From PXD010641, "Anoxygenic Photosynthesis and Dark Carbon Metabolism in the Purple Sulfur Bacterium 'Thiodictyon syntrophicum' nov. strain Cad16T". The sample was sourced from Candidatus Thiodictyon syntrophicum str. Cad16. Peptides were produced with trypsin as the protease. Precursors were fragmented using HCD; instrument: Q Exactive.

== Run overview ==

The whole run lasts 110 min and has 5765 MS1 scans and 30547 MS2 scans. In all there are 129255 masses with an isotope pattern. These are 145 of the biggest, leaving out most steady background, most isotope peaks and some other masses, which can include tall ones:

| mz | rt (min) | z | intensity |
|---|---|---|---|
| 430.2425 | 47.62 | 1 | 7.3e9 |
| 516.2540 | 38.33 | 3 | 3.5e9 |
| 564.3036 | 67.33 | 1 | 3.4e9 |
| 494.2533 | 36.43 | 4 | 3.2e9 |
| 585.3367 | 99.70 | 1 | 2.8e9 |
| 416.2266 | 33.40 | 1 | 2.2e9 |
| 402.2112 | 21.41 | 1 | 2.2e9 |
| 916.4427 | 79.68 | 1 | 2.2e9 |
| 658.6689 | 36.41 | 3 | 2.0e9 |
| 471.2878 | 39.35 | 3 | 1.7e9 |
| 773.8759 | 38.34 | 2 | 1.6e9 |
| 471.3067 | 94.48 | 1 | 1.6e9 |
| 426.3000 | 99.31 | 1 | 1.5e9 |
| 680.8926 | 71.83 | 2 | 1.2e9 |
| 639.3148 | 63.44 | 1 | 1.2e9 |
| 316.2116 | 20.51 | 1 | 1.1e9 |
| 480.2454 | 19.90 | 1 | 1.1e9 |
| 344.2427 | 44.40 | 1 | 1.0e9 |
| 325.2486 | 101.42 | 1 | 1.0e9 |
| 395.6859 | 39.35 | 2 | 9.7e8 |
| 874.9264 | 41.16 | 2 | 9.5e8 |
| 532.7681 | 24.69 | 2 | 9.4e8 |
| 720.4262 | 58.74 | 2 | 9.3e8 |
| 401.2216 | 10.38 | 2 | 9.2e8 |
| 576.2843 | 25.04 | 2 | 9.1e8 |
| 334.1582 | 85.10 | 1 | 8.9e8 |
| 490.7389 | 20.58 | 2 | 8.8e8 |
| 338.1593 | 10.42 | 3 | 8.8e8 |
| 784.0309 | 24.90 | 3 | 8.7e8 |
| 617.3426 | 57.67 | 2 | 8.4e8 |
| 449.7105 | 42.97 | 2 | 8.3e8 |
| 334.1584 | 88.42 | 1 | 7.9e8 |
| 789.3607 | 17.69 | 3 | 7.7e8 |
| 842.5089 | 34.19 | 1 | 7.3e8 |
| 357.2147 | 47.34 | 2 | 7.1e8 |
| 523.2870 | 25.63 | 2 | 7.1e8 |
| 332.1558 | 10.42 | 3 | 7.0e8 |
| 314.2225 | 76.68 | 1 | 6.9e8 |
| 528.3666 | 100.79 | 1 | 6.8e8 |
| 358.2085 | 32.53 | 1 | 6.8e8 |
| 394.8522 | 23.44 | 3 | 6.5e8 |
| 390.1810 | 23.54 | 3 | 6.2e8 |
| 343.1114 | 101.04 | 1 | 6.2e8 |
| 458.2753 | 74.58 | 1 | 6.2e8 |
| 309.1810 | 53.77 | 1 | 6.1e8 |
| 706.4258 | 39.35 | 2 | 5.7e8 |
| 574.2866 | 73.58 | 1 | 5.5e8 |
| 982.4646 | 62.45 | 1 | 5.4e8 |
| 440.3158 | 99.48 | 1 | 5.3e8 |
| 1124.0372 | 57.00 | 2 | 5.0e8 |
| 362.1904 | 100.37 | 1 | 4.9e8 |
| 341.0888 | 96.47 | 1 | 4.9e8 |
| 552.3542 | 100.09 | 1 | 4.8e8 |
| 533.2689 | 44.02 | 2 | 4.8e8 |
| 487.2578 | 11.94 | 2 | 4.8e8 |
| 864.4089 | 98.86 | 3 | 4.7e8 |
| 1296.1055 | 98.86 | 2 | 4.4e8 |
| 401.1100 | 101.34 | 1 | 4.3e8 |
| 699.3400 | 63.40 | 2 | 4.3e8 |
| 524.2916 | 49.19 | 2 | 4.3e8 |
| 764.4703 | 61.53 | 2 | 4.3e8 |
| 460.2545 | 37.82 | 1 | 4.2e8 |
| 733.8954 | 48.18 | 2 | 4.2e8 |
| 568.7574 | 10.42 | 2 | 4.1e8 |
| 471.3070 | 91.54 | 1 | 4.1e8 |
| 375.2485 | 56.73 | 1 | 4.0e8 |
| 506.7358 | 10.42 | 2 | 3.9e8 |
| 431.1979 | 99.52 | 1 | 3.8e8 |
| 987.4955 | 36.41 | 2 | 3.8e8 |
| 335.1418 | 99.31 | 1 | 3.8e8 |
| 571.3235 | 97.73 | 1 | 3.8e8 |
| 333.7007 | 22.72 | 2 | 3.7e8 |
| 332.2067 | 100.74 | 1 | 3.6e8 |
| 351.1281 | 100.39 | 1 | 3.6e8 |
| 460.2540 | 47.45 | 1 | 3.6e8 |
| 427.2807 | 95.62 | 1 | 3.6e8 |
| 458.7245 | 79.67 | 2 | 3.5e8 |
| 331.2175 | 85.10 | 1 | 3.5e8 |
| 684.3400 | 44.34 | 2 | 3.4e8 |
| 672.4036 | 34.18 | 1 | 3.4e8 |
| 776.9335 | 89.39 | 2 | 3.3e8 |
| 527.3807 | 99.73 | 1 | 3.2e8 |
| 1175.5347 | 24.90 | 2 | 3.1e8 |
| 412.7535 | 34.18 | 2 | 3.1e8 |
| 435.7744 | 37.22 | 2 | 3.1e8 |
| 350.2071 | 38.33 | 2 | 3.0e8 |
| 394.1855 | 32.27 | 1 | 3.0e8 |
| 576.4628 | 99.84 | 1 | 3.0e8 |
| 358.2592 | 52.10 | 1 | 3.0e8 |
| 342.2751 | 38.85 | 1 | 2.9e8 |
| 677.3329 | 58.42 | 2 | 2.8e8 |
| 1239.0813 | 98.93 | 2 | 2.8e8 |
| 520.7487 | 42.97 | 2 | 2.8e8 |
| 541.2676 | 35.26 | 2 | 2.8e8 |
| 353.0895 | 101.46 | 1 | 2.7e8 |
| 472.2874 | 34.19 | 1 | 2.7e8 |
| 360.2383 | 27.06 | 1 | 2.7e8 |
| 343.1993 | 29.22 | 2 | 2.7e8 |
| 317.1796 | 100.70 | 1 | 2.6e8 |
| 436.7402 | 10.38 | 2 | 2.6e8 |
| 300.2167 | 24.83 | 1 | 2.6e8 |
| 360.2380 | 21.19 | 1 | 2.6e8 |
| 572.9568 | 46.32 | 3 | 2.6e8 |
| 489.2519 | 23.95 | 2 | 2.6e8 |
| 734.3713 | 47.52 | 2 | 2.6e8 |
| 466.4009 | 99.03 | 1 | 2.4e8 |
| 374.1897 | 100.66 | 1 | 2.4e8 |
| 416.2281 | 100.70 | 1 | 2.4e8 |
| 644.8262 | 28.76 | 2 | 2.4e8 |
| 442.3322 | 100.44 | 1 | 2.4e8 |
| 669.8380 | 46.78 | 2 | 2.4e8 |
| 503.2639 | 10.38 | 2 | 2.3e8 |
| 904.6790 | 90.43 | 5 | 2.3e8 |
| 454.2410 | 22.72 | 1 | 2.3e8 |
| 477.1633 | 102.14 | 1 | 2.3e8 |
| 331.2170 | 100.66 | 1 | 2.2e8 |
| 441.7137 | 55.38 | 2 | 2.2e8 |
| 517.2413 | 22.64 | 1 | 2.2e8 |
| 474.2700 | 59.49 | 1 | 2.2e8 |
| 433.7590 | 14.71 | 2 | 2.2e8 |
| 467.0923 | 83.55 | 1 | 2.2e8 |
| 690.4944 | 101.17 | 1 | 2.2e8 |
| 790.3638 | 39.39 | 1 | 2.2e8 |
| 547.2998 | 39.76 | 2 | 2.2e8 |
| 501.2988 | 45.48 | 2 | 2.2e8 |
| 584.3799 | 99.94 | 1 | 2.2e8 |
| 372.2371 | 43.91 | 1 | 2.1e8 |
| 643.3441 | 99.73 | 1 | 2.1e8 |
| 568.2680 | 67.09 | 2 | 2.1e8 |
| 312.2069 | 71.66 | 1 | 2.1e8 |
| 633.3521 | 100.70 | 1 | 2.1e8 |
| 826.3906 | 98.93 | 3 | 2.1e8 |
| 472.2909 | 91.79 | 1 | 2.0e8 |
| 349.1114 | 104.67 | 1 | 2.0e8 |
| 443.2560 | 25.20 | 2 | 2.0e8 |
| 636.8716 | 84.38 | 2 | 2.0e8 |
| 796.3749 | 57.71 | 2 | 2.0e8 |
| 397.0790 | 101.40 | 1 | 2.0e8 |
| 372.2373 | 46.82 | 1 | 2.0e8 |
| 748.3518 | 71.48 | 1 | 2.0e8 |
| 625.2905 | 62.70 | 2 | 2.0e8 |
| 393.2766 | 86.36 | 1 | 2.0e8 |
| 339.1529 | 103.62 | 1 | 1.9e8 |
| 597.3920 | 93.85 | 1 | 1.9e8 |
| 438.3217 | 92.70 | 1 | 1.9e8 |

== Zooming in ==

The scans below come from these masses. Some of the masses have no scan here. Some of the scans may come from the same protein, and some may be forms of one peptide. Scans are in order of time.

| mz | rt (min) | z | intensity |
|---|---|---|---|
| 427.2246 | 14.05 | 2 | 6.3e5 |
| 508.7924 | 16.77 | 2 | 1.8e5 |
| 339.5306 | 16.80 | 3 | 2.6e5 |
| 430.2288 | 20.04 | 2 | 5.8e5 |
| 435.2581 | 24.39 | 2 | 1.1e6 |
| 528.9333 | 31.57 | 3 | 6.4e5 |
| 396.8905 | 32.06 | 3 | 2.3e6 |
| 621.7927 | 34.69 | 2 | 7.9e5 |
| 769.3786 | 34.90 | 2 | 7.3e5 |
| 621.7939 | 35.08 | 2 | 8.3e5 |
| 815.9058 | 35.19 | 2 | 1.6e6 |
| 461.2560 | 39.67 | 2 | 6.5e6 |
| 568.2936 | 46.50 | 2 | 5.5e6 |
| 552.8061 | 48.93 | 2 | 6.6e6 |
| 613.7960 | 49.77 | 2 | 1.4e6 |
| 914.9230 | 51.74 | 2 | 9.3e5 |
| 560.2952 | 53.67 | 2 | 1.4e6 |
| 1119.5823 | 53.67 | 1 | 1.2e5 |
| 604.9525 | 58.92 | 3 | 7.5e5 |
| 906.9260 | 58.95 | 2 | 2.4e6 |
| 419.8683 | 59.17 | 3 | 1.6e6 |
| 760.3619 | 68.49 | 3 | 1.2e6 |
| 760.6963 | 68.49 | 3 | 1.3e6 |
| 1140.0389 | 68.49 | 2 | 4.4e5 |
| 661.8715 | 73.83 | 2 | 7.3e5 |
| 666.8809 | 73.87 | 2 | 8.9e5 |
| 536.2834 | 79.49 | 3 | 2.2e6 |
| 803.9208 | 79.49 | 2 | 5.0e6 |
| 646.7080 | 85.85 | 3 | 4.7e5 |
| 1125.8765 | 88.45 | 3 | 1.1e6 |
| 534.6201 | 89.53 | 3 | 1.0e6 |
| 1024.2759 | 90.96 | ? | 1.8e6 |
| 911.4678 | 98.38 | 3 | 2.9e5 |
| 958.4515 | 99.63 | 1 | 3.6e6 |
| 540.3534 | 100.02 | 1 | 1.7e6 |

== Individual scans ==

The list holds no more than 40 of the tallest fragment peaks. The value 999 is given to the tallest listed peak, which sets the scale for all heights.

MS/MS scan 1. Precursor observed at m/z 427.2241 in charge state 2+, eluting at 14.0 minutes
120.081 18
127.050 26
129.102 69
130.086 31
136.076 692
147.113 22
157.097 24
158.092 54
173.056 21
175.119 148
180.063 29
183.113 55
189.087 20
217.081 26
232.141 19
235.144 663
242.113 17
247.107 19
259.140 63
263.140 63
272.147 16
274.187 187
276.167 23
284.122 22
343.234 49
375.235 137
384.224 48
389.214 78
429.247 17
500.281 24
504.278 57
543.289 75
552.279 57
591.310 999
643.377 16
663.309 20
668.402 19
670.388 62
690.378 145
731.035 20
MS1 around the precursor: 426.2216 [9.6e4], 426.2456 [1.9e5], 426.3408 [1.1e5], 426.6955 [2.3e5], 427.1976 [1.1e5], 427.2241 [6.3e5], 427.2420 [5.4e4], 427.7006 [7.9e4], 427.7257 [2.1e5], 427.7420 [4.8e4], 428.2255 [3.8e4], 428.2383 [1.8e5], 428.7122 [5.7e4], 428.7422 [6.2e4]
Peak assignments: 136.076 = immonium Y | 158.092 = y1-NH3 | 175.119 = y1 | 189.087 = internal-SE-CO | 217.081 = internal-SE | 235.144 = a2 | 259.140 = y2-NH3 | 263.140 = b2 | 276.167 = y2 | 375.235 = y3 | 504.278 = y4 | 591.310 = y5 | 690.378 = y6
Best candidate: YVSEVTR
Conf.: very high, 99%
Next best: none close
Source protein: Ubiquinone biosynthesis protein UbiU (ubiU, A0A2K8U6S2, Candidatus Thiodictyon)

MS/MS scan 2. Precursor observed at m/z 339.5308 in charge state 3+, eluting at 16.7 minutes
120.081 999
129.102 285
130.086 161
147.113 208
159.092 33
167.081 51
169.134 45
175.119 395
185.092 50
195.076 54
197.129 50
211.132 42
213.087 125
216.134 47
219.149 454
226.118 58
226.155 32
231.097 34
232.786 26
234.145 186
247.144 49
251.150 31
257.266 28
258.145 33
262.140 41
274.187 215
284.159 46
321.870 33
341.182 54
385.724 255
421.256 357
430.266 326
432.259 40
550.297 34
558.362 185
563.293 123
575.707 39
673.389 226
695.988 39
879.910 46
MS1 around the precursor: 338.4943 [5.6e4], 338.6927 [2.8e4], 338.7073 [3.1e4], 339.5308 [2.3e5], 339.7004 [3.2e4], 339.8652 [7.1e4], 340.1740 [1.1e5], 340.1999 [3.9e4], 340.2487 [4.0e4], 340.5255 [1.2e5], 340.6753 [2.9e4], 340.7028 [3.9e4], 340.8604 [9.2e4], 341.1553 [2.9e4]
Peak assignments: 120.081 = immonium F | 129.102 = y1-H2O | 130.086 = y1-NH3 | 147.113 = y1 | 169.134 = internal-PV-CO | 185.092 = internal-PD-CO | 197.129 = internal-PV | 213.087 = internal-PD | 216.134 = y2-H2O | 219.149 = a2 | 226.155 = internal-KP | 234.145 = y2 | 247.144 = b2 | 284.159 = internal-PVS | 341.182 = internal-PDK | 385.724 = y7 2+ | 430.266 = y4 | 558.362 = y5 | 673.389 = y6
Best candidate: VFPDKPVSK
Conf.: very high, 99%
Next best: none close
Source protein: Large ribosomal subunit protein uL16 (rplP, A0A2K8UDJ2, Candidatus Thiodictyon)

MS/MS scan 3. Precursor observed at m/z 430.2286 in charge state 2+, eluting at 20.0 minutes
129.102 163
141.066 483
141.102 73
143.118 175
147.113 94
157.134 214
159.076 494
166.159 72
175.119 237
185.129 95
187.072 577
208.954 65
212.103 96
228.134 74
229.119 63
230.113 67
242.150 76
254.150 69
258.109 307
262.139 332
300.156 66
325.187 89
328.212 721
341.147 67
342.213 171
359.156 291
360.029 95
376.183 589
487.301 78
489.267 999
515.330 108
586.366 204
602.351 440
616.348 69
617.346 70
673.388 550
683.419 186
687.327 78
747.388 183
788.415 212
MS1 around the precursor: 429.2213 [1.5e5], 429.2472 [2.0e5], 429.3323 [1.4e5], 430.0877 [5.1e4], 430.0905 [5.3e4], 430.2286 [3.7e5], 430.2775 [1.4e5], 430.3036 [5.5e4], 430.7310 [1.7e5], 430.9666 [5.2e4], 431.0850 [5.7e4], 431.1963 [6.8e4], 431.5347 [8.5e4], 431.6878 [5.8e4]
Peak assignments: 129.102 = y1-H2O | 147.113 = y1 | 157.134 = internal-AL-CO | 159.076 = a2 | 185.129 = internal-AL | 187.072 = b2 | 228.134 = internal-IN | 230.113 = a3 | 258.109 = b3 | 262.139 = y2 | 300.156 = internal-DAL | 359.156 = y3-NH3 | 376.183 = y3 | 489.267 = y4 | 602.351 = y5 | 673.388 = y6 | 788.415 = y7
Best candidate: ADALINDK
Conf.: very high, 99%
Next best: none close
Source protein: LysM domain-containing protein (THSYN_00435, A0A2K8U216, Candidatus Thiodictyon)

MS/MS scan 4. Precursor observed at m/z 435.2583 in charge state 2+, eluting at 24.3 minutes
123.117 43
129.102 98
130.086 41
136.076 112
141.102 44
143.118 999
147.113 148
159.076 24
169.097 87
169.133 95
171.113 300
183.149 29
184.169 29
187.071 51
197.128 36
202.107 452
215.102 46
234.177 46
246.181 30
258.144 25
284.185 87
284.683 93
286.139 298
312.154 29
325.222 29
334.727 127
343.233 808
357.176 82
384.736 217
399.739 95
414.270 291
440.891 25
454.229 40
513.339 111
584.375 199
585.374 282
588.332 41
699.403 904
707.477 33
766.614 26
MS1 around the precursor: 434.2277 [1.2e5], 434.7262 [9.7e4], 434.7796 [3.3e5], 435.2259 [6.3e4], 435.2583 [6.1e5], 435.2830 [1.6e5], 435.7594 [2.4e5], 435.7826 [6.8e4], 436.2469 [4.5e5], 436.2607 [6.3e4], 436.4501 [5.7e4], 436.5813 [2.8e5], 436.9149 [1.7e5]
Peak assignments: 129.102 = y1-H2O | 130.086 = y1-NH3 | 141.102 = internal-AP-CO | 143.118 = a2 | 147.113 = y1 | 159.076 = internal-DA-CO | 169.097 = internal-AP | 169.133 = internal-PV-CO | 171.113 = b2 | 187.071 = internal-DA | 197.128 = internal-PV | 215.102 = internal-VD | 246.181 = y2 | 258.144 = a3 | 286.139 = b3 | 325.222 = y3-H2O | 343.233 = y3 | 357.176 = b4 | 399.739 = y8 2+ | 414.270 = y4 | 513.339 = y5 | 584.375 = y6 | 699.403 = y7
Best candidate: AVDAVAPVK
Conf.: very high, 99%
Next best: none close
Source protein: LysM domain-containing protein (THSYN_00435, A0A2K8U216, Candidatus Thiodictyon)

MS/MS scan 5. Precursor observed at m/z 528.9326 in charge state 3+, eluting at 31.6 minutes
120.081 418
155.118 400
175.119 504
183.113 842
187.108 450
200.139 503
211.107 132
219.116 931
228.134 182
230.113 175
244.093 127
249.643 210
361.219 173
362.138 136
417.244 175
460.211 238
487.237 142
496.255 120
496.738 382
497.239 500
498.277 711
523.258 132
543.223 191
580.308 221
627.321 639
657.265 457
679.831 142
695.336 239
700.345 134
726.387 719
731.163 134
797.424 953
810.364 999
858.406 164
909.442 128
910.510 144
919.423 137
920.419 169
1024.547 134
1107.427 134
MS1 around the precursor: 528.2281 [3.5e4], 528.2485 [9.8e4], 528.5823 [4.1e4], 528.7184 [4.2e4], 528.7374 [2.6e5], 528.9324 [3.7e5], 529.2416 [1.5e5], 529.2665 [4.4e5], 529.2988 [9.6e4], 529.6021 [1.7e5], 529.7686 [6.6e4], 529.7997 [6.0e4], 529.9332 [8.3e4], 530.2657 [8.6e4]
Peak assignments: 175.119 = y1 | 187.108 = internal-SV | 200.139 = a2 | 211.107 = b2-NH3 | 228.134 = b2 | 249.643 = y4 2+ | 361.219 = y3 | 498.277 = y4 | 523.258 = parent-NH3 3+ | 543.223 = b5-H2O | 627.321 = y5 | 657.265 = b6-H2O | 726.387 = y6 | 797.424 = y7 | 910.510 = y8 | 1024.547 = y9
Best candidate: QVDAM[+15.9949]NLAVEHSVR
Conf.: very high, 99%
Next best: none close
Source protein: Phasin domain-containing protein (THSYN_06895, A0A2K8U536, Candidatus Thiodictyon)

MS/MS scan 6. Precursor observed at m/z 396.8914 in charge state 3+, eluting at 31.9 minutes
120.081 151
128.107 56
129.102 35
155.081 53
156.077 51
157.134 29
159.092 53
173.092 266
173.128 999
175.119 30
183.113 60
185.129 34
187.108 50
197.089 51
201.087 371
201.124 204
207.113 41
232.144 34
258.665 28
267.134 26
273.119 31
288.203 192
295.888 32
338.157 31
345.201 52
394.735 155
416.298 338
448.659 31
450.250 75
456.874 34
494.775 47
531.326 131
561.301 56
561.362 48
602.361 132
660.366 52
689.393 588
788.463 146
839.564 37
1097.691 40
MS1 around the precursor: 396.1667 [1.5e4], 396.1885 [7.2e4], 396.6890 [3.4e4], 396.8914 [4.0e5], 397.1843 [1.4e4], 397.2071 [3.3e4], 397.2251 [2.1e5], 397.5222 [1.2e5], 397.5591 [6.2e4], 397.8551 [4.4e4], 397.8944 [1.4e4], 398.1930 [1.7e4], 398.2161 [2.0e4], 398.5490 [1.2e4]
Peak assignments: 129.102 = y1-H2O | 157.134 = internal-LA-CO | 173.092 = internal-AE-CO | 173.128 = a2 | 183.113 = b2-H2O | 185.129 = internal-LA | 187.108 = internal-VS | 201.087 = internal-AE | 201.124 = b2 | 345.201 = y6 2+ | 394.735 = y7 2+ | 416.298 = y3 | 450.250 = y8-H2O 2+ | 494.775 = y9 2+ | 531.326 = y4 | 602.361 = y5 | 689.393 = y6 | 788.463 = y7
Best candidate: SLAEVSADLRK
Conf.: very high, 99%
Next best: none close
Source protein: Phasin domain-containing protein (THSYN_06895, A0A2K8U536, Candidatus Thiodictyon)

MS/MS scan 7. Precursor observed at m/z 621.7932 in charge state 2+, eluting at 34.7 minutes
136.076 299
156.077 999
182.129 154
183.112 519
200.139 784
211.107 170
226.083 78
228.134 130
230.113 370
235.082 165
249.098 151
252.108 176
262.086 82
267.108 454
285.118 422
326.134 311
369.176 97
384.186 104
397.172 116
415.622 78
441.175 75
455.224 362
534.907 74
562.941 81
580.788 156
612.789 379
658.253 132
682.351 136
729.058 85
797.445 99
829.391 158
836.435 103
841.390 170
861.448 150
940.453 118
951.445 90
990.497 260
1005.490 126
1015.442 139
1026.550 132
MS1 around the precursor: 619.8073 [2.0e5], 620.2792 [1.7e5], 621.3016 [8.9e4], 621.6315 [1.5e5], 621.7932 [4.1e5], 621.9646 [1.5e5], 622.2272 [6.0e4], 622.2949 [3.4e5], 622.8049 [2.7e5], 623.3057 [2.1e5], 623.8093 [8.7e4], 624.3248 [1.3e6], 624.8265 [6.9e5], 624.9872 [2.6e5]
Compared with scan 5, this peptide measures about 342.20 Da lighter. The peaks in common include that scan's b2. Moved by the same mass: that scan's y4 to 156.077 (y1 here), y5 to 285.118 (y2 here), y6 to 384.186 (y3 here), y7 to 455.224 (y4 here), y9 to 682.351 (y6 here).
Peak assignments: 156.077 = y1 | 200.139 = a2 | 211.107 = b2-NH3 | 228.134 = b2 | 262.086 = internal-M[+15.9949]N | 267.108 = y2-H2O | 285.118 = y2 | 326.134 = b3-NH3 | 384.186 = y3 | 397.172 = b4-NH3 | 455.224 = y4 | 612.789 = parent-H2O 2+ | 658.253 = b6-NH3 | 682.351 = y6 | 829.391 = y7 | 841.390 = b8-H2O | 940.453 = b9-H2O | 951.445 = y9-CH4SO | 1015.442 = y9
Best candidate: QVDAM[+15.9949]NLAVEH
Conf.: very high, 99%
Next best: none close
Source protein: Phasin domain-containing protein (THSYN_06895, A0A2K8U536, Candidatus Thiodictyon)

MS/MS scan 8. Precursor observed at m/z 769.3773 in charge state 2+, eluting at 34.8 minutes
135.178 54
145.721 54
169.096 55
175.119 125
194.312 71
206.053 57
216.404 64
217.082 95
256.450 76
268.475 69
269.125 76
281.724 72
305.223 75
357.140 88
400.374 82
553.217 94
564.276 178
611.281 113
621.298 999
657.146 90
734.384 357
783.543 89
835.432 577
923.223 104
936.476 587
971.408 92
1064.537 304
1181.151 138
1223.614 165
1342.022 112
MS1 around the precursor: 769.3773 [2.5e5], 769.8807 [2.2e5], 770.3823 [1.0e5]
Peak assignments: 169.096 = b2-H2O | 175.119 = y1 | 217.082 = internal-SE | 564.276 = y4 | 621.298 = y5 | 734.384 = y6 | 835.432 = y7 | 936.476 = y8 | 1064.537 = y9
Best candidate: VSEGTQTTIGPYER
Conf.: very high, 99%
Next best: none close
Source protein: Ubiquinone biosynthesis protein UbiU (ubiU, A0A2K8U6S2, Candidatus Thiodictyon)

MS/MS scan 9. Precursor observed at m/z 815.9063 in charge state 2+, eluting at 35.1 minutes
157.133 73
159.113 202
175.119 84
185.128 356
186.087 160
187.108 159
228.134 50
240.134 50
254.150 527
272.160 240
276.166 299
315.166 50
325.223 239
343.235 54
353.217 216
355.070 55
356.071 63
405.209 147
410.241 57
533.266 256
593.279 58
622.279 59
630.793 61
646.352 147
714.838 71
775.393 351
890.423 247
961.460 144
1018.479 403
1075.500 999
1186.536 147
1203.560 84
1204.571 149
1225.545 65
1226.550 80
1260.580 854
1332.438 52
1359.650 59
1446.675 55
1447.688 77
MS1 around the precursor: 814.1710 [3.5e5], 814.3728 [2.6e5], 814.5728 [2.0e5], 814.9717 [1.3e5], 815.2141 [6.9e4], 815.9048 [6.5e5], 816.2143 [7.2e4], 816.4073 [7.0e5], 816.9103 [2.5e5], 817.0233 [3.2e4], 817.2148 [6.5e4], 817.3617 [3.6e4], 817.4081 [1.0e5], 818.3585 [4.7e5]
Peak assignments: 157.133 = a2 | 159.113 = internal-SV-CO | 175.119 = y1 | 185.128 = b2 | 186.087 = internal-GQ | 187.108 = internal-SV | 254.150 = b3-H2O | 272.160 = b3 | 276.166 = y2 | 315.166 = internal-ASVG | 353.217 = b4-H2O | 405.209 = y3 | 410.241 = b5-H2O | 533.266 = y4 | 593.279 = y11-H2O 2+ | 622.279 = y12-NH3 2+ | 630.793 = y12 2+ | 646.352 = y5 | 714.838 = y14-H2O 2+ | 775.393 = y6 | 890.423 = y7 | 961.460 = y8 | 1018.479 = y9 | 1075.500 = y10 | 1186.536 = y11-NH3 | 1203.560 = y11 | 1260.580 = y12 | 1359.650 = y13 | 1446.675 = y14 | 1447.688 = y14 M+1
Best candidate: IASVGQGGADEIQETR
Conf.: very high, 99%
Next best: none close
Source protein: Uncharacterized protein (THSYN_08650, A0A2K8U610, Candidatus Thiodictyon)

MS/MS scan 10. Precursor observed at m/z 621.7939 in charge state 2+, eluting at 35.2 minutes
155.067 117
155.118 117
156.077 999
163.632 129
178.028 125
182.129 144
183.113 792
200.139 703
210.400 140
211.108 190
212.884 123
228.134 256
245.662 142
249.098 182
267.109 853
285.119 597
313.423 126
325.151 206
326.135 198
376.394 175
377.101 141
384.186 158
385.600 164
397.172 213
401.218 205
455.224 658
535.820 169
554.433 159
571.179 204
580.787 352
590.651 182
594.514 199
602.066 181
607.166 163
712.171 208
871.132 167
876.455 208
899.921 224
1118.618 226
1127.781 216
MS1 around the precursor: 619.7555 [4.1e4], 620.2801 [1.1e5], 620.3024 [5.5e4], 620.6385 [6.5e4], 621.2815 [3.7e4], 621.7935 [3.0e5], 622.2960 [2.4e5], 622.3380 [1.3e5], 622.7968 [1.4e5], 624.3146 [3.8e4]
The same precursor as scan 7. The peaks in common include scan 7's b2, y1, y2, y3 and y4.
Peak assignments: 156.077 = y1 | 200.139 = a2 | 211.108 = b2-NH3 | 228.134 = b2 | 267.109 = y2-H2O | 285.119 = y2 | 325.151 = b3-H2O | 326.135 = b3-NH3 | 384.186 = y3 | 397.172 = b4-NH3 | 455.224 = y4
Best candidate: QVDAM[+15.9949]NLAVEH
Conf.: very high, 99%
Next best: none close
Source protein: Phasin domain-containing protein (THSYN_06895, A0A2K8U536, Candidatus Thiodictyon)

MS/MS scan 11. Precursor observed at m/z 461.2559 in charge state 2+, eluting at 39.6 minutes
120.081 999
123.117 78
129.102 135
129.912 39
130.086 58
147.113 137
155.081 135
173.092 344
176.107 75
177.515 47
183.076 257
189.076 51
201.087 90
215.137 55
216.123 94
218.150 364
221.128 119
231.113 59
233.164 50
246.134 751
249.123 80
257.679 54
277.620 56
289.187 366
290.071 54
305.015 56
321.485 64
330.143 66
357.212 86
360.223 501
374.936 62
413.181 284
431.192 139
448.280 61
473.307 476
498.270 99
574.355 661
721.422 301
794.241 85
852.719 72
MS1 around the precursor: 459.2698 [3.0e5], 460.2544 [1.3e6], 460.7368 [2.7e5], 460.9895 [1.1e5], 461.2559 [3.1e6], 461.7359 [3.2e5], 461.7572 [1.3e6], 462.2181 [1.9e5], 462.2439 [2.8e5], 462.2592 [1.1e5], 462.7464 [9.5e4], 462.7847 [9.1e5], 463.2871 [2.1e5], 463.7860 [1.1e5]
Peak assignments: 120.081 = immonium F | 129.102 = y1-H2O | 130.086 = y1-NH3 | 147.113 = y1 | 173.092 = a2 | 183.076 = b2-H2O | 201.087 = b2 | 215.137 = internal-TL | 218.150 = y2 | 221.128 = internal-FT-CO | 231.113 = internal-FT-H2O | 249.123 = internal-FT | 289.187 = y3 | 330.143 = b3-H2O | 357.212 = internal-TLAA | 360.223 = y4 | 431.192 = b4-H2O | 473.307 = y5 | 574.355 = y6 | 721.422 = y7
Best candidate: EAFTLAAAK
Conf.: very high, 99%
Next best: none close
Source protein: Large ribosomal subunit protein uL16 (rplP, A0A2K8UDJ2, Candidatus Thiodictyon)

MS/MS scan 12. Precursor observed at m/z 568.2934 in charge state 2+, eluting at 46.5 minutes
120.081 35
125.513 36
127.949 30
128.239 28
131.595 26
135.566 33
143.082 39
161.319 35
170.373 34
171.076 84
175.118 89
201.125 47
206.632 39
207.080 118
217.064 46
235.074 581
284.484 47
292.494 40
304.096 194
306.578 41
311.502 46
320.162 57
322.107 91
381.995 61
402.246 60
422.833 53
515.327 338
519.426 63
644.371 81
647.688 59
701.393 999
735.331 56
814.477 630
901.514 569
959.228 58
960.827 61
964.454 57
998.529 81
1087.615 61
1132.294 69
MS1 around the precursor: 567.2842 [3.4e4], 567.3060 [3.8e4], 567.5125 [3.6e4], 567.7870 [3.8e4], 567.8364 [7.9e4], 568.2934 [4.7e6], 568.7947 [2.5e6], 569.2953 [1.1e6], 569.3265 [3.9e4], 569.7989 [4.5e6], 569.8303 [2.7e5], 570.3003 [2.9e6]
Peak assignments: 171.076 = b2-CH4SO | 175.118 = y1 | 201.125 = internal-SL | 207.080 = a2 | 217.064 = b2-H2O | 235.074 = b2 | 304.096 = b3-H2O | 322.107 = b3 | 402.246 = y3 | 515.327 = y4 | 644.371 = y5 | 701.393 = y6 | 814.477 = y7 | 901.514 = y8
Best candidate: M[+15.9949]SSLGELNLR
Conf.: very high, 99%
Next best: none close
Source protein: Phasin domain-containing protein (THSYN_06895, A0A2K8U536, Candidatus Thiodictyon)

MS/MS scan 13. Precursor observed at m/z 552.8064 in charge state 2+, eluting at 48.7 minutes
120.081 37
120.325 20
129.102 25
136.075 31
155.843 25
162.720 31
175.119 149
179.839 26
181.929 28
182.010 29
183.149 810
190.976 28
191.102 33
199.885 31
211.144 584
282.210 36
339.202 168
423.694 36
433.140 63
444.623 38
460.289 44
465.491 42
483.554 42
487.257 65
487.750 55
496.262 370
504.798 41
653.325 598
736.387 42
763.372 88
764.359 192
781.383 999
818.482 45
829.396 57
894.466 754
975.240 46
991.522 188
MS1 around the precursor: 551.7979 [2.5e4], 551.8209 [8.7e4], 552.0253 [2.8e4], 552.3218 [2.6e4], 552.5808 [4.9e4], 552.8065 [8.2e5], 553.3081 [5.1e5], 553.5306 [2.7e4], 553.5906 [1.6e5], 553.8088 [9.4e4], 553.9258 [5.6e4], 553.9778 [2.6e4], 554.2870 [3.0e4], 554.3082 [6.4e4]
Peak assignments: 120.081 = immonium F | 175.119 = y1 | 183.149 = a2 | 211.144 = b2 | 339.202 = internal-PIQ | 487.257 = y8-H2O 2+ | 487.750 = y8-NH3 2+ | 496.262 = y8 2+ | 653.325 = y5 | 763.372 = y6-H2O | 764.359 = y6-NH3 | 781.383 = y6 | 894.466 = y7 | 991.522 = y8
Best candidate: LPIQTTFER
Conf.: very high, 99%
Next best: none close
Source protein: Large ribosomal subunit protein uL16 (rplP, A0A2K8UDJ2, Candidatus Thiodictyon)

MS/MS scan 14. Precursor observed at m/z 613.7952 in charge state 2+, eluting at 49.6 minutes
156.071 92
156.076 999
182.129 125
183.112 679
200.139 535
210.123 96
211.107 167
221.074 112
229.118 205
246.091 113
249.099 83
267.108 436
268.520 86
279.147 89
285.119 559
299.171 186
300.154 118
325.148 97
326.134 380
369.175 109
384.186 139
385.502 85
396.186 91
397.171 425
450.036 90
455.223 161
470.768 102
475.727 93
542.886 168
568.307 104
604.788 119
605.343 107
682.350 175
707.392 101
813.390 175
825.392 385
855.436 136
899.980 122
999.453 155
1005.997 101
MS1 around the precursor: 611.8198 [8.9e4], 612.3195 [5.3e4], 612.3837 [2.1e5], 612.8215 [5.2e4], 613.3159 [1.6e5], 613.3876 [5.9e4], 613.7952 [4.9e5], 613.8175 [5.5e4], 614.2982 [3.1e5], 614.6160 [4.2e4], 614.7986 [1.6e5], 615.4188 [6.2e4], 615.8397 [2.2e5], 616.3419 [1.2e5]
Compared with scan 7, the neutral mass is about 16.00 Da lighter. Recurring here: that scan's y1, y2, y3, y4 and y6. Shifted by that mass: that scan's y7 to 813.390, y9 to 999.453.
Peak assignments: 156.076 = y1 | 200.139 = a2 | 210.123 = b2-H2O | 211.107 = b2-NH3 | 229.118 = internal-VE | 246.091 = internal-MN | 267.108 = y2-H2O | 285.119 = y2 | 299.171 = internal-NLA | 300.154 = internal-AVE | 325.148 = b3-H2O | 326.134 = b3-NH3 | 384.186 = y3 | 396.186 = b4-H2O | 397.171 = b4-NH3 | 455.223 = y4 | 568.307 = y5 | 604.788 = parent-H2O 2+ | 682.350 = y6 | 813.390 = y7 | 825.392 = b8-H2O | 999.453 = y9
Best candidate: QVDAMNLAVEH
Conf.: very high, 99%
Next best: none close
Source protein: Phasin domain-containing protein (THSYN_06895, A0A2K8U536, Candidatus Thiodictyon)

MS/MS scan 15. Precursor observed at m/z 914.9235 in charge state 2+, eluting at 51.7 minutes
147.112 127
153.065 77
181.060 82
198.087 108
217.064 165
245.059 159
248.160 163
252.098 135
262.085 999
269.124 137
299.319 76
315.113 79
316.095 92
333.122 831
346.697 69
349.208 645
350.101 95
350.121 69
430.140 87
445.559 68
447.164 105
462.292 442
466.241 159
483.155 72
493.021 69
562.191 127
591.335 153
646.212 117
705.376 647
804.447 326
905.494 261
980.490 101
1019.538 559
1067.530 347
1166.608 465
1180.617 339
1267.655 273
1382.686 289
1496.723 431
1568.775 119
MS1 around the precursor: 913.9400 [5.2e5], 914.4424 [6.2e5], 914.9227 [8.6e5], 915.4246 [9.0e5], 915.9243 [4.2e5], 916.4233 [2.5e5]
Peak assignments: 147.112 = y1 | 198.087 = b2-CH4SO | 245.059 = b2-NH3 | 248.160 = y2 | 262.085 = b2 | 269.124 = b3-CH4SO | 315.113 = b3-H2O | 316.095 = b3-NH3 | 333.122 = b3 | 349.208 = y3 | 430.140 = b4-NH3 | 447.164 = b4 | 462.292 = y4 | 562.191 = b5 | 591.335 = y5 | 646.212 = b6-NH3 | 705.376 = y6 | 804.447 = y7 | 905.494 = y8 | 1019.538 = y9 | 1166.608 = y10 | 1267.655 = y11 | 1382.686 = y12 | 1496.723 = y13
Best candidate: M[+15.9949]NANDTFNTVNEITTK
Conf.: very high, 99%
Next best: none close
Source protein: Phasin domain-containing protein (THSYN_06895, A0A2K8U536, Candidatus Thiodictyon)

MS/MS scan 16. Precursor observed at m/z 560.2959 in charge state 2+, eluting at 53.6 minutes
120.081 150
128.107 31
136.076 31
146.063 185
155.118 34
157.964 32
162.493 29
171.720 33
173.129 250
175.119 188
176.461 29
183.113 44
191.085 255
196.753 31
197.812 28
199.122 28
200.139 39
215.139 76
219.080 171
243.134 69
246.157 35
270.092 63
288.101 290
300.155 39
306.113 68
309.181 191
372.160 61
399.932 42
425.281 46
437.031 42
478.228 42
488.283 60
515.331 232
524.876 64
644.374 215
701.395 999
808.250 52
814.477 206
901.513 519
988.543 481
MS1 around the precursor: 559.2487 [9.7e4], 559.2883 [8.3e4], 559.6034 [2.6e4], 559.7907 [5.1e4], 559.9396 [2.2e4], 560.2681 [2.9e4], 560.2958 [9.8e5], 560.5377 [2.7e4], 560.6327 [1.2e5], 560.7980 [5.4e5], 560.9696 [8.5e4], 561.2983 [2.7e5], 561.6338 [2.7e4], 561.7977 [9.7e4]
Against scan 12, this peptide measures about 16.00 Da lighter. The peaks in common include that scan's y1, y4, y5, y6, y7 and y8. Shifted by that mass: scan 12's b2 to 219.080, b3 to 306.113.
Peak assignments: 175.119 = y1 | 191.085 = a2 | 215.139 = internal-EL-CO | 219.080 = b2 | 243.134 = internal-EL | 288.101 = b3-H2O | 300.155 = internal-LGE | 306.113 = b3 | 515.331 = y4 | 644.374 = y5 | 701.395 = y6 | 814.477 = y7 | 901.513 = y8 | 988.543 = y9
Best candidate: MSSLGELNLR
Conf.: very high, 99%
Next best: none close
Source protein: Phasin domain-containing protein (THSYN_06895, A0A2K8U536, Candidatus Thiodictyon)

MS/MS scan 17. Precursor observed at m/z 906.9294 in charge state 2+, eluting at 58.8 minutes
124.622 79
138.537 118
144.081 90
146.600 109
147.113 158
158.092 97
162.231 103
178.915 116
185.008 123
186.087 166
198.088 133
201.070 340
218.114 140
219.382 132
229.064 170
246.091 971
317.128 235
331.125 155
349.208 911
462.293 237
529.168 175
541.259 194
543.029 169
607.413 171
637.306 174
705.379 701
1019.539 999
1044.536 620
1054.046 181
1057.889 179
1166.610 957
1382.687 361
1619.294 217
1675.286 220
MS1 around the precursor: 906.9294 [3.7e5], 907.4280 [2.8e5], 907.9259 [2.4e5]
Relative to scan 15, this peptide measures about 15.99 Da lighter. Shared peaks include that scan's y1, y3, y4, y6, y9, y10 and y12. Moved by the same mass: scan 15's b2 to 246.091, b3 to 317.128.
Peak assignments: 147.113 = y1 | 158.092 = internal-NA-CO | 186.087 = internal-NA | 229.064 = b2-NH3 | 246.091 = b2 | 317.128 = b3 | 331.125 = internal-NDT | 349.208 = y3 | 462.293 = y4 | 529.168 = b5-NH3 | 705.379 = y6 | 1019.539 = y9 | 1166.610 = y10 | 1382.687 = y12
Best candidate: MNANDTFNTVNEITTK
Conf.: very high, 99%
Next best: none close
Source protein: Phasin domain-containing protein (THSYN_06895, A0A2K8U536, Candidatus Thiodictyon)

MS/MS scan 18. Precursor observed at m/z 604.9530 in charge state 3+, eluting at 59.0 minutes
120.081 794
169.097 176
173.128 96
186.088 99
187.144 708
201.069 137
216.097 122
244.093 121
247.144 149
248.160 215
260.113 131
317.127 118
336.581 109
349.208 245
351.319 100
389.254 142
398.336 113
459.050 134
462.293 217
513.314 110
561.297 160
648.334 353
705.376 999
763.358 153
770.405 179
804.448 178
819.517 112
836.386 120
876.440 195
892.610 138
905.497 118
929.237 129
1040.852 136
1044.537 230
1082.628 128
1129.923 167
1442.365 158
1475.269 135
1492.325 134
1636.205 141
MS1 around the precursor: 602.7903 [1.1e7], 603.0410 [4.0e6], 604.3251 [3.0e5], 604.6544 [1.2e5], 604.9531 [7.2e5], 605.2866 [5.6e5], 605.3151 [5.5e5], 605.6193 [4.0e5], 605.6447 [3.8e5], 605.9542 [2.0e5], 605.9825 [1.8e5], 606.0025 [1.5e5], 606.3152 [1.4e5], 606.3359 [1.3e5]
Same neutral mass as scan 17, at another charge and at about the same time. Recurring here: scan 17's b3, y3, y4 and y6.
Peak assignments: 120.081 = immonium F | 248.160 = y2 | 317.127 = b3 | 349.208 = y3 | 462.293 = y4 | 705.376 = y6 | 804.448 = y7 | 905.497 = y8
Best candidate: MNANDTFNTVNEITTK
Conf.: high, 90%
Next best: none close
Source protein: Phasin domain-containing protein (THSYN_06895, A0A2K8U536, Candidatus Thiodictyon)

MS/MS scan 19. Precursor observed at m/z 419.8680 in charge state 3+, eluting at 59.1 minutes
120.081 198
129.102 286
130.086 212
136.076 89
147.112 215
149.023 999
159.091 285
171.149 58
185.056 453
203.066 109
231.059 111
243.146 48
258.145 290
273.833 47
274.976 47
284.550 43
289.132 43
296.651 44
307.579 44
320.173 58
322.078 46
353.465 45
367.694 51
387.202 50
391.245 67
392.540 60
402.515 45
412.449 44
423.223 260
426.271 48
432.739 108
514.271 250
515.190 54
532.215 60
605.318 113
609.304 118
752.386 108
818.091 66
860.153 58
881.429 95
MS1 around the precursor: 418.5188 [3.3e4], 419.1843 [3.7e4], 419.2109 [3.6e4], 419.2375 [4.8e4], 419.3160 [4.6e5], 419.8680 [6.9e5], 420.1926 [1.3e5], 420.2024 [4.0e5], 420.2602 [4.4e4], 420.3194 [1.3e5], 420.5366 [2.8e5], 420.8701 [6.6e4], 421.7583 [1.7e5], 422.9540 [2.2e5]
Peak assignments: 120.081 = immonium F | 129.102 = y1-H2O | 130.086 = y1-NH3 | 136.076 = immonium Y | 147.112 = y1 | 159.091 = immonium W | 203.066 = a2 | 231.059 = b2 | 258.145 = y2-H2O | 320.173 = internal-YR | 423.223 = y3 | 432.739 = y6 2+ | 514.271 = y7 2+ | 532.215 = b4-H2O | 605.318 = internal-YRVW | 609.304 = y4
Best candidate: DDYRVWFEK
Conf.: very high, 99%
Next best: none close
Source protein: Phasin domain-containing protein (THSYN_06895, A0A2K8U536, Candidatus Thiodictyon)

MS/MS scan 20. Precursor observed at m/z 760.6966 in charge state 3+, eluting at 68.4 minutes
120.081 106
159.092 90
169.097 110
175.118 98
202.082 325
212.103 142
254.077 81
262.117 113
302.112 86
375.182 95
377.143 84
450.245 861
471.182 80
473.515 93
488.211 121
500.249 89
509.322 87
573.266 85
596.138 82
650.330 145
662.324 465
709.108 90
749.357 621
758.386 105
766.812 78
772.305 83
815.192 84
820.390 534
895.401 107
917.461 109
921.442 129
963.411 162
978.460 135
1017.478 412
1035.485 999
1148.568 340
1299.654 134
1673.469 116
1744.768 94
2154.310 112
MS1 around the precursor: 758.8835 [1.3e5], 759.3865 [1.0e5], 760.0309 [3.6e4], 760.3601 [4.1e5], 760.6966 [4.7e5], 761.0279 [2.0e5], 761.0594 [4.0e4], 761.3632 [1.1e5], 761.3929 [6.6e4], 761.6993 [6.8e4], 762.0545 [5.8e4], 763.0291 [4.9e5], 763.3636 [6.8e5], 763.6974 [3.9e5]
Peak assignments: 120.081 = immonium F | 169.097 = internal-PA | 175.118 = y1 | 202.082 = b2 | 212.103 = internal-NP | 262.117 = internal-FN | 375.182 = y7 2+ | 377.143 = internal-DFN | 450.245 = y4 | 471.182 = b5-NH3 | 488.211 = b5 | 662.324 = y6 | 749.357 = y7 | 820.390 = y8 | 921.442 = y9 | 963.411 = b9 | 978.460 = y10 | 1017.478 = y11-H2O | 1035.485 = y11 | 1148.568 = y12
Best candidate: SNSQAVDFNPALGGTASPDGFAR picked at isotope +1
Conf.: very high, 99%
Next best: none close
Source protein: Uncharacterized protein (THSYN_08650, A0A2K8U610, Candidatus Thiodictyon)

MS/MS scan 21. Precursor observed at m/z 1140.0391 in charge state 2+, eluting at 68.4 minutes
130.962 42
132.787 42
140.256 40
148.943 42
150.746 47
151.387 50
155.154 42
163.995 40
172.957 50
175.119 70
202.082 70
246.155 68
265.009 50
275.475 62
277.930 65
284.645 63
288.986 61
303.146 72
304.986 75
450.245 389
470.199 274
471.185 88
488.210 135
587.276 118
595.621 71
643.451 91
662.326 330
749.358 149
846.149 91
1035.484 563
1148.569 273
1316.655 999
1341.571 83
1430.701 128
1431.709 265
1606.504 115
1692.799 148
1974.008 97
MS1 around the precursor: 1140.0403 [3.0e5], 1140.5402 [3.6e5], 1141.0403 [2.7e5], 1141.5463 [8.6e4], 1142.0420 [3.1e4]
Peak assignments: 175.119 = y1 | 202.082 = b2 | 246.155 = y2 | 450.245 = y4 | 470.199 = b5-H2O | 471.185 = b5-NH3 | 488.210 = b5 | 587.276 = b6 | 662.326 = y6 | 749.358 = y7 | 1035.484 = y11 | 1148.569 = y12 | 1316.655 = y14 | 1430.701 = y15 | 1692.799 = y17
Best candidate: SNSQAVDFNPALGGTASPDGFAR
Conf.: very high, 99%
Next best: none close
Source protein: Uncharacterized protein (THSYN_08650, A0A2K8U610, Candidatus Thiodictyon)

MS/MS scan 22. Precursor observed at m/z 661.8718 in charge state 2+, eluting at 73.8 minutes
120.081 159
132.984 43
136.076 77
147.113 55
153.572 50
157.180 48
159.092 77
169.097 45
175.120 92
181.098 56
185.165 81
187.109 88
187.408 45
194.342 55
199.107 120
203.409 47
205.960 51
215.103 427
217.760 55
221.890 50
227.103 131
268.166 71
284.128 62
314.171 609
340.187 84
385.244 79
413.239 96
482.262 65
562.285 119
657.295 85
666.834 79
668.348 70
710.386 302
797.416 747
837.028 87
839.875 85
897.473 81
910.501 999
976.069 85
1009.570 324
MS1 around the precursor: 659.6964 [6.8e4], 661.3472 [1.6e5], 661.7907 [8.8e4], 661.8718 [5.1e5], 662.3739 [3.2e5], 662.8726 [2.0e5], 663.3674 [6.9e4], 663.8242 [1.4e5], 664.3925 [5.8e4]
Peak assignments: 120.081 = immonium F | 175.120 = y1 | 187.109 = a2 | 215.103 = b2 | 314.171 = b3 | 385.244 = a4 | 413.239 = b4 | 710.386 = y6 | 797.416 = y7 | 910.501 = y8 | 1009.570 = y9
Best candidate: VDVVISSFSITR
Conf.: very high, 99%
Next best: none close
Source protein: LysM domain-containing protein (THSYN_00435, A0A2K8U216, Candidatus Thiodictyon)

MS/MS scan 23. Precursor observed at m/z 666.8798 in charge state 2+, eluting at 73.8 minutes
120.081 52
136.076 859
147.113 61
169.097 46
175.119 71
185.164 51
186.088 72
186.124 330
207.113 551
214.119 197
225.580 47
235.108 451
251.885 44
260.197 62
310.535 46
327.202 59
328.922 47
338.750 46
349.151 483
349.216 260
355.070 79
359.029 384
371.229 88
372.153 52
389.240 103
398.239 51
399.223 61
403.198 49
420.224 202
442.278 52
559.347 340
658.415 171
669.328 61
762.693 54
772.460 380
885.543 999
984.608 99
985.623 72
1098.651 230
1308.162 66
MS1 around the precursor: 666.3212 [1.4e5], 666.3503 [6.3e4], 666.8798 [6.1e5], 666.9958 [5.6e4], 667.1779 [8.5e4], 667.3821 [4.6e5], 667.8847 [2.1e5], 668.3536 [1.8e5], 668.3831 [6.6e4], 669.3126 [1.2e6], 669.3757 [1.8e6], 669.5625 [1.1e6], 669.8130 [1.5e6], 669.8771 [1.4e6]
Peak assignments: 136.076 = immonium Y | 147.113 = y1 | 186.088 = internal-AN | 186.124 = internal-NV-CO | 207.113 = a2 | 214.119 = internal-NV | 235.108 = b2 | 260.197 = y2 | 327.202 = internal-NVL | 349.151 = b3 | 371.229 = y3-H2O | 389.240 = y3 | 398.239 = internal-ANVL | 399.223 = internal-VGLE | 559.347 = y5 | 658.415 = y6 | 772.460 = y7 | 885.543 = y8 | 984.608 = y9 | 1098.651 = y10
Best candidate: YANVLNVGLELK
Conf.: very high, 99%
Next best: none close
Source protein: LysM domain-containing protein (THSYN_00435, A0A2K8U216, Candidatus Thiodictyon)

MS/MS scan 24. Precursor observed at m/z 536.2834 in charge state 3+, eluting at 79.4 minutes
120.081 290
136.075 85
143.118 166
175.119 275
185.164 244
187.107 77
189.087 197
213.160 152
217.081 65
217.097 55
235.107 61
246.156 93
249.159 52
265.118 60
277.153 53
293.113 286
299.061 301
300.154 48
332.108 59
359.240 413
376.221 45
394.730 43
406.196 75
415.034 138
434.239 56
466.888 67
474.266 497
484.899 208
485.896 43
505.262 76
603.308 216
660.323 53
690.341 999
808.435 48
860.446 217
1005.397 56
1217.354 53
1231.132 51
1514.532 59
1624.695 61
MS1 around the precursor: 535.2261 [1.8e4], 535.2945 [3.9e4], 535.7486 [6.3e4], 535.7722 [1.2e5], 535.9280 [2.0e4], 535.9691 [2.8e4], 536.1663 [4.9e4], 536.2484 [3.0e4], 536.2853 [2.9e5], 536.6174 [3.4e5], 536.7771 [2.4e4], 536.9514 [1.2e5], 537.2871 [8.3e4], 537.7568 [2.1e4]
Peak assignments: 136.075 = immonium Y | 175.119 = y1 | 185.164 = a2 | 189.087 = internal-SE-CO | 213.160 = b2 | 217.081 = internal-SE | 246.156 = y2 | 249.159 = internal-LY-CO | 265.118 = internal-YE-CO | 277.153 = internal-LY | 293.113 = internal-YE | 300.154 = internal-IEG | 332.108 = internal-SED | 359.240 = y3 | 376.221 = b3 | 406.196 = internal-LYE | 474.266 = y4 | 505.262 = b4 | 603.308 = y5 | 690.341 = y6 | 860.446 = y8
Best candidate: VLYEIEGISEDLAR
Conf.: very high, 99%
Next best: none close
Source protein: Large ribosomal subunit protein uL16 (rplP, A0A2K8UDJ2, Candidatus Thiodictyon)

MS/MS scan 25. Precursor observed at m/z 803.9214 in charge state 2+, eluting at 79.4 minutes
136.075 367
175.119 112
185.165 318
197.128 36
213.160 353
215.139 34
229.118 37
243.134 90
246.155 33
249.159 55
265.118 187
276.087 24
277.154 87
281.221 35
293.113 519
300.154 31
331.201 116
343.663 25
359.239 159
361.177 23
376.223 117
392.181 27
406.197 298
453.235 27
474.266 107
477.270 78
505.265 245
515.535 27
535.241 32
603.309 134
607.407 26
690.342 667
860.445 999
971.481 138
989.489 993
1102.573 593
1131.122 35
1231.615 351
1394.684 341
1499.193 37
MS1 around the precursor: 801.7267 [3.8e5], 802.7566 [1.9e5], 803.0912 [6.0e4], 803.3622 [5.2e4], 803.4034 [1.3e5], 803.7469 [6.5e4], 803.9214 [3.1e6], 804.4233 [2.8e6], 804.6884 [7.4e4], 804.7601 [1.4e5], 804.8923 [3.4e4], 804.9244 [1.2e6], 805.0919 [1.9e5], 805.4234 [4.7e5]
Same neutral mass as scan 24, in a different charge state and at about the same time. Shared peaks include that scan's b4, y1, y2, y3, y4, y5, y6 and y8.
Peak assignments: 136.075 = immonium Y | 175.119 = y1 | 185.165 = a2 | 213.160 = b2 | 215.139 = internal-EI-CO | 229.118 = internal-DL | 243.134 = internal-EI | 246.155 = y2 | 249.159 = internal-LY-CO | 265.118 = internal-YE-CO | 277.154 = internal-LY | 293.113 = internal-YE | 300.154 = internal-IEG | 359.239 = y3 | 376.223 = b3 | 406.197 = internal-LYE | 474.266 = y4 | 477.270 = a4 | 505.265 = b4 | 535.241 = internal-YEIE | 603.309 = y5 | 690.342 = y6 | 860.445 = y8 | 971.481 = y9-H2O | 989.489 = y9 | 1102.573 = y10 | 1231.615 = y11 | 1394.684 = y12
Best candidate: VLYEIEGISEDLAR
Conf.: very high, 99%
Next best: none close
Source protein: Large ribosomal subunit protein uL16 (rplP, A0A2K8UDJ2, Candidatus Thiodictyon)

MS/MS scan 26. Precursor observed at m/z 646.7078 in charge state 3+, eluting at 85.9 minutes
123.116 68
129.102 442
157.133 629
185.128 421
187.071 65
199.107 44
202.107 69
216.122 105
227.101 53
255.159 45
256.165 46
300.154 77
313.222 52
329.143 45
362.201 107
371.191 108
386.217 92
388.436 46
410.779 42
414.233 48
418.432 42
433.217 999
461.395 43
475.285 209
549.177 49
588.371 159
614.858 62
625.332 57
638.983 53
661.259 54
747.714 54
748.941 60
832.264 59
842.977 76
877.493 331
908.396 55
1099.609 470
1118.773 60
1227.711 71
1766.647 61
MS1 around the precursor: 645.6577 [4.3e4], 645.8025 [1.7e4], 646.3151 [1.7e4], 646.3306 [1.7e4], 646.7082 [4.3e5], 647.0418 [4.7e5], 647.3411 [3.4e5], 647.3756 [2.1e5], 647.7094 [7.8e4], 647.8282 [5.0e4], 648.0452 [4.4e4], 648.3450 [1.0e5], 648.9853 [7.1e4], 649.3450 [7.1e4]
Peak assignments: 129.102 = y1-H2O | 157.133 = a2 | 185.128 = b2 | 187.071 = internal-AD | 199.107 = internal-PE-CO | 227.101 = internal-PE | 256.165 = b3 | 300.154 = internal-LAD | 362.201 = y4 | 371.191 = b4 | 475.285 = y5 | 588.371 = y6 | 625.332 = internal-PEWVI | 748.941 = y14 2+ | 877.493 = y17 2+ | 1099.609 = y10 | 1227.711 = y11
Best candidate: ALADALGVKPEWVILAGSK
Conf.: very high, 99%
Next best: none close
Source protein: LysM domain-containing protein (THSYN_00435, A0A2K8U216, Candidatus Thiodictyon)

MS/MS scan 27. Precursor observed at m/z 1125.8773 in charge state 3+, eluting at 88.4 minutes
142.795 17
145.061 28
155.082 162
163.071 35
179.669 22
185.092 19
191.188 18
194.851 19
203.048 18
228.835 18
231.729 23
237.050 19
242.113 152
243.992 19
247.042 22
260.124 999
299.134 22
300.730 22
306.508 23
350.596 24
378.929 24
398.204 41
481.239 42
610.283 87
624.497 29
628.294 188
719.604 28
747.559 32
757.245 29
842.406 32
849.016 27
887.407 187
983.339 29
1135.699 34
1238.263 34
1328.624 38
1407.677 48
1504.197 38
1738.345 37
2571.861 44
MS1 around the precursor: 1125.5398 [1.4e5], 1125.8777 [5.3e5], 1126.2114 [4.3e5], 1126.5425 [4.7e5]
Peak assignments: nothing assigned
Best candidate: no confident match

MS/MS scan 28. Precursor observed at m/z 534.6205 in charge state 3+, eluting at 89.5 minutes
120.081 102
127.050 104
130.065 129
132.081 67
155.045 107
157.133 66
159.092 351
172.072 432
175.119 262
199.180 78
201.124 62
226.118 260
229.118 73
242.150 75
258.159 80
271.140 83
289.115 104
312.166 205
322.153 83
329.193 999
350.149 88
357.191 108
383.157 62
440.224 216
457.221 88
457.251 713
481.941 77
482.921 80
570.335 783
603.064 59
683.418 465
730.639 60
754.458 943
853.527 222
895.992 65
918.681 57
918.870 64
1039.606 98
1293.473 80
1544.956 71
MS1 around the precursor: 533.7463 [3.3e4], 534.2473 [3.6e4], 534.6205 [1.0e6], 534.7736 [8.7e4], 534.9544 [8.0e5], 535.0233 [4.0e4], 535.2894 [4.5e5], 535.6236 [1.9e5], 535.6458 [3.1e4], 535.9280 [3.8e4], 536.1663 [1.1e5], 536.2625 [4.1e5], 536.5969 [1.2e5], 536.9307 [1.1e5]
Peak assignments: 155.045 = b2-NH3 | 159.092 = immonium W | 172.072 = b2 | 175.119 = y1 | 201.124 = internal-VE-CO | 226.118 = internal-QP | 229.118 = internal-VE | 242.150 = internal-IQ | 271.140 = b3 | 312.166 = y3-NH3 | 322.153 = internal-YW-CO | 329.193 = y3 | 350.149 = internal-YW | 357.191 = internal-WVA | 383.157 = b4-NH3 | 440.224 = y4-NH3 | 457.251 = y4 | 570.335 = y5 | 683.418 = y6 | 754.458 = y7 | 853.527 = y8 | 1039.606 = y9
Best candidate: GNVEYWVALIQPGR
Conf.: very high, 99%
Next best: none close
Source protein: Large ribosomal subunit protein uL16 (rplP, A0A2K8UDJ2, Candidatus Thiodictyon)

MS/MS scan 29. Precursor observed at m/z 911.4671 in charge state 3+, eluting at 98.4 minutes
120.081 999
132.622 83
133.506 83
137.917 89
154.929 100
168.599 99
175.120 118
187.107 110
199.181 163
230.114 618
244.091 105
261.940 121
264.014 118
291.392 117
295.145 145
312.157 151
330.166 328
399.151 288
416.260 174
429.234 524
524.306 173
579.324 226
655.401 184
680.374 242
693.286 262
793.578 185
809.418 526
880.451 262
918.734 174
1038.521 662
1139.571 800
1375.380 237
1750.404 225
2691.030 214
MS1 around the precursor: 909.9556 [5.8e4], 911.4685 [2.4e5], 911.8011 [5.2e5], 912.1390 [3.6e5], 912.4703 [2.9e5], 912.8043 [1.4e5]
Peak assignments: 120.081 = immonium F | 175.120 = y1 | 199.181 = a2 | 230.114 = internal-GTA | 295.145 = internal-FF | 312.157 = internal-VPD | 330.166 = internal-ISE | 399.151 = internal-PDAD | 416.260 = y4 | 429.234 = internal-SELV | 579.324 = y5 | 655.401 = b6 | 680.374 = y6 | 693.286 = internal-PDADFF | 809.418 = y7 | 880.451 = y8 | 1038.521 = y10 | 1139.571 = y11
Best candidate: LISELVPDADFFFVTGTAETYGALR
Conf.: high, 90%
Next best: none close
Source protein: LysM domain-containing protein (THSYN_00435, A0A2K8U216, Candidatus Thiodictyon)

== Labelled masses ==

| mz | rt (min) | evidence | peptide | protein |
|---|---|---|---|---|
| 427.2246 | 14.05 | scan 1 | YVSEVTR | ubiU |
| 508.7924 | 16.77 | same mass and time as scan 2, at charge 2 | VFPDKPVSK | rplP |
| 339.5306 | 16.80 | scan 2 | VFPDKPVSK | rplP |
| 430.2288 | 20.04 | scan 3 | ADALINDK | LysM domain-containing protein (A0A2K8U216) |
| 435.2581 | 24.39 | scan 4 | AVDAVAPVK | LysM domain-containing protein (A0A2K8U216) |
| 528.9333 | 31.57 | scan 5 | QVDAM[+15.9949]NLAVEHSVR | Phasin domain-containing protein (A0A2K8U536) |
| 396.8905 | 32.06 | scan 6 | SLAEVSADLRK | Phasin domain-containing protein (A0A2K8U536) |
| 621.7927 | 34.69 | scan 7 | QVDAM[+15.9949]NLAVEH | Phasin domain-containing protein (A0A2K8U536) |
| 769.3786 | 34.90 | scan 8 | VSEGTQTTIGPYER | ubiU |
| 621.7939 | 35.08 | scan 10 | QVDAM[+15.9949]NLAVEH | Phasin domain-containing protein (A0A2K8U536) |
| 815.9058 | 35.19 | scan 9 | IASVGQGGADEIQETR | Uncharacterized protein (A0A2K8U610) |
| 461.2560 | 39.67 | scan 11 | EAFTLAAAK | rplP |
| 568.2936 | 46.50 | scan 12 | M[+15.9949]SSLGELNLR | Phasin domain-containing protein (A0A2K8U536) |
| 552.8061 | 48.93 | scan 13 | LPIQTTFER | rplP |
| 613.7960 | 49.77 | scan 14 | QVDAMNLAVEH | Phasin domain-containing protein (A0A2K8U536) |
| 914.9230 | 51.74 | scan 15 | M[+15.9949]NANDTFNTVNEITTK | Phasin domain-containing protein (A0A2K8U536) |
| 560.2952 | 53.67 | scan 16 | MSSLGELNLR | Phasin domain-containing protein (A0A2K8U536) |
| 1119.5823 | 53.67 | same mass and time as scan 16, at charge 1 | MSSLGELNLR | Phasin domain-containing protein (A0A2K8U536) |
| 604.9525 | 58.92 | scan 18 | MNANDTFNTVNEITTK | Phasin domain-containing protein (A0A2K8U536) |
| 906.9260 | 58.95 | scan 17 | MNANDTFNTVNEITTK | Phasin domain-containing protein (A0A2K8U536) |
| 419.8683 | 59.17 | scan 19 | DDYRVWFEK | Phasin domain-containing protein (A0A2K8U536) |
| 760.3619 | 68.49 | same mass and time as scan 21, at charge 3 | SNSQAVDFNPALGGTASPDGFAR | Uncharacterized protein (A0A2K8U610) |
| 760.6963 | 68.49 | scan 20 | SNSQAVDFNPALGGTASPDGFAR picked at isotope +1 | Uncharacterized protein (A0A2K8U610) |
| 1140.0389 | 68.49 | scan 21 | SNSQAVDFNPALGGTASPDGFAR | Uncharacterized protein (A0A2K8U610) |
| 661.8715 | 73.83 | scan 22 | VDVVISSFSITR | LysM domain-containing protein (A0A2K8U216) |
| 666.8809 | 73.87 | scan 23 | YANVLNVGLELK | LysM domain-containing protein (A0A2K8U216) |
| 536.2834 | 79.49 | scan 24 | VLYEIEGISEDLAR | rplP |
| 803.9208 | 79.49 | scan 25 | VLYEIEGISEDLAR | rplP |
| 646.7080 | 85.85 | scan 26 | ALADALGVKPEWVILAGSK | LysM domain-containing protein (A0A2K8U216) |
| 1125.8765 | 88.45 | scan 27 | unknown | - |
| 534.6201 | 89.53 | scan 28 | GNVEYWVALIQPGR | rplP |
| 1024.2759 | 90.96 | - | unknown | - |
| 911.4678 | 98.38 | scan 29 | LISELVPDADFFFVTGTAETYGALR | LysM domain-containing protein (A0A2K8U216) |
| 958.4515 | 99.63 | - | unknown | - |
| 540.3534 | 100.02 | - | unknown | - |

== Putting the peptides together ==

- Scans 1 and 8: 2 peptides of Ubiquinone biosynthesis protein UbiU (ubiU, A0A2K8U6S2, Candidatus Thiodictyon). These scans cover residues 280-286 and 315-328 of its 331 residues.
- Scans 2, 11, 13, 24, 25 and 28: 5 peptides of Large ribosomal subunit protein uL16 (rplP, A0A2K8UDJ2, Candidatus Thiodictyon). These scans cover residues 68-76 and 88-133 of its 137 residues.
- Scans 3, 4, 22, 23, 26 and 29: 6 peptides of LysM domain-containing protein (THSYN_00435, A0A2K8U216, Candidatus Thiodictyon). These scans cover residues 82-100, 111-122, 173-197, 201-208, 323-334 and 341-349 of its 396 residues.
- Scans 5, 6, 7, 10, 12, 14, 15, 16, 17, 18 and 19: 6 peptides of Phasin domain-containing protein (THSYN_06895, A0A2K8U536, Candidatus Thiodictyon). These scans cover residues 1-16, 21-30, 39-52 and 97-116 of its 121 residues.
- Scans 9, 20 and 21: 2 peptides of Uncharacterized protein (THSYN_08650, A0A2K8U610, Candidatus Thiodictyon). These scans cover residues 7-22 and 59-81 of its 229 residues.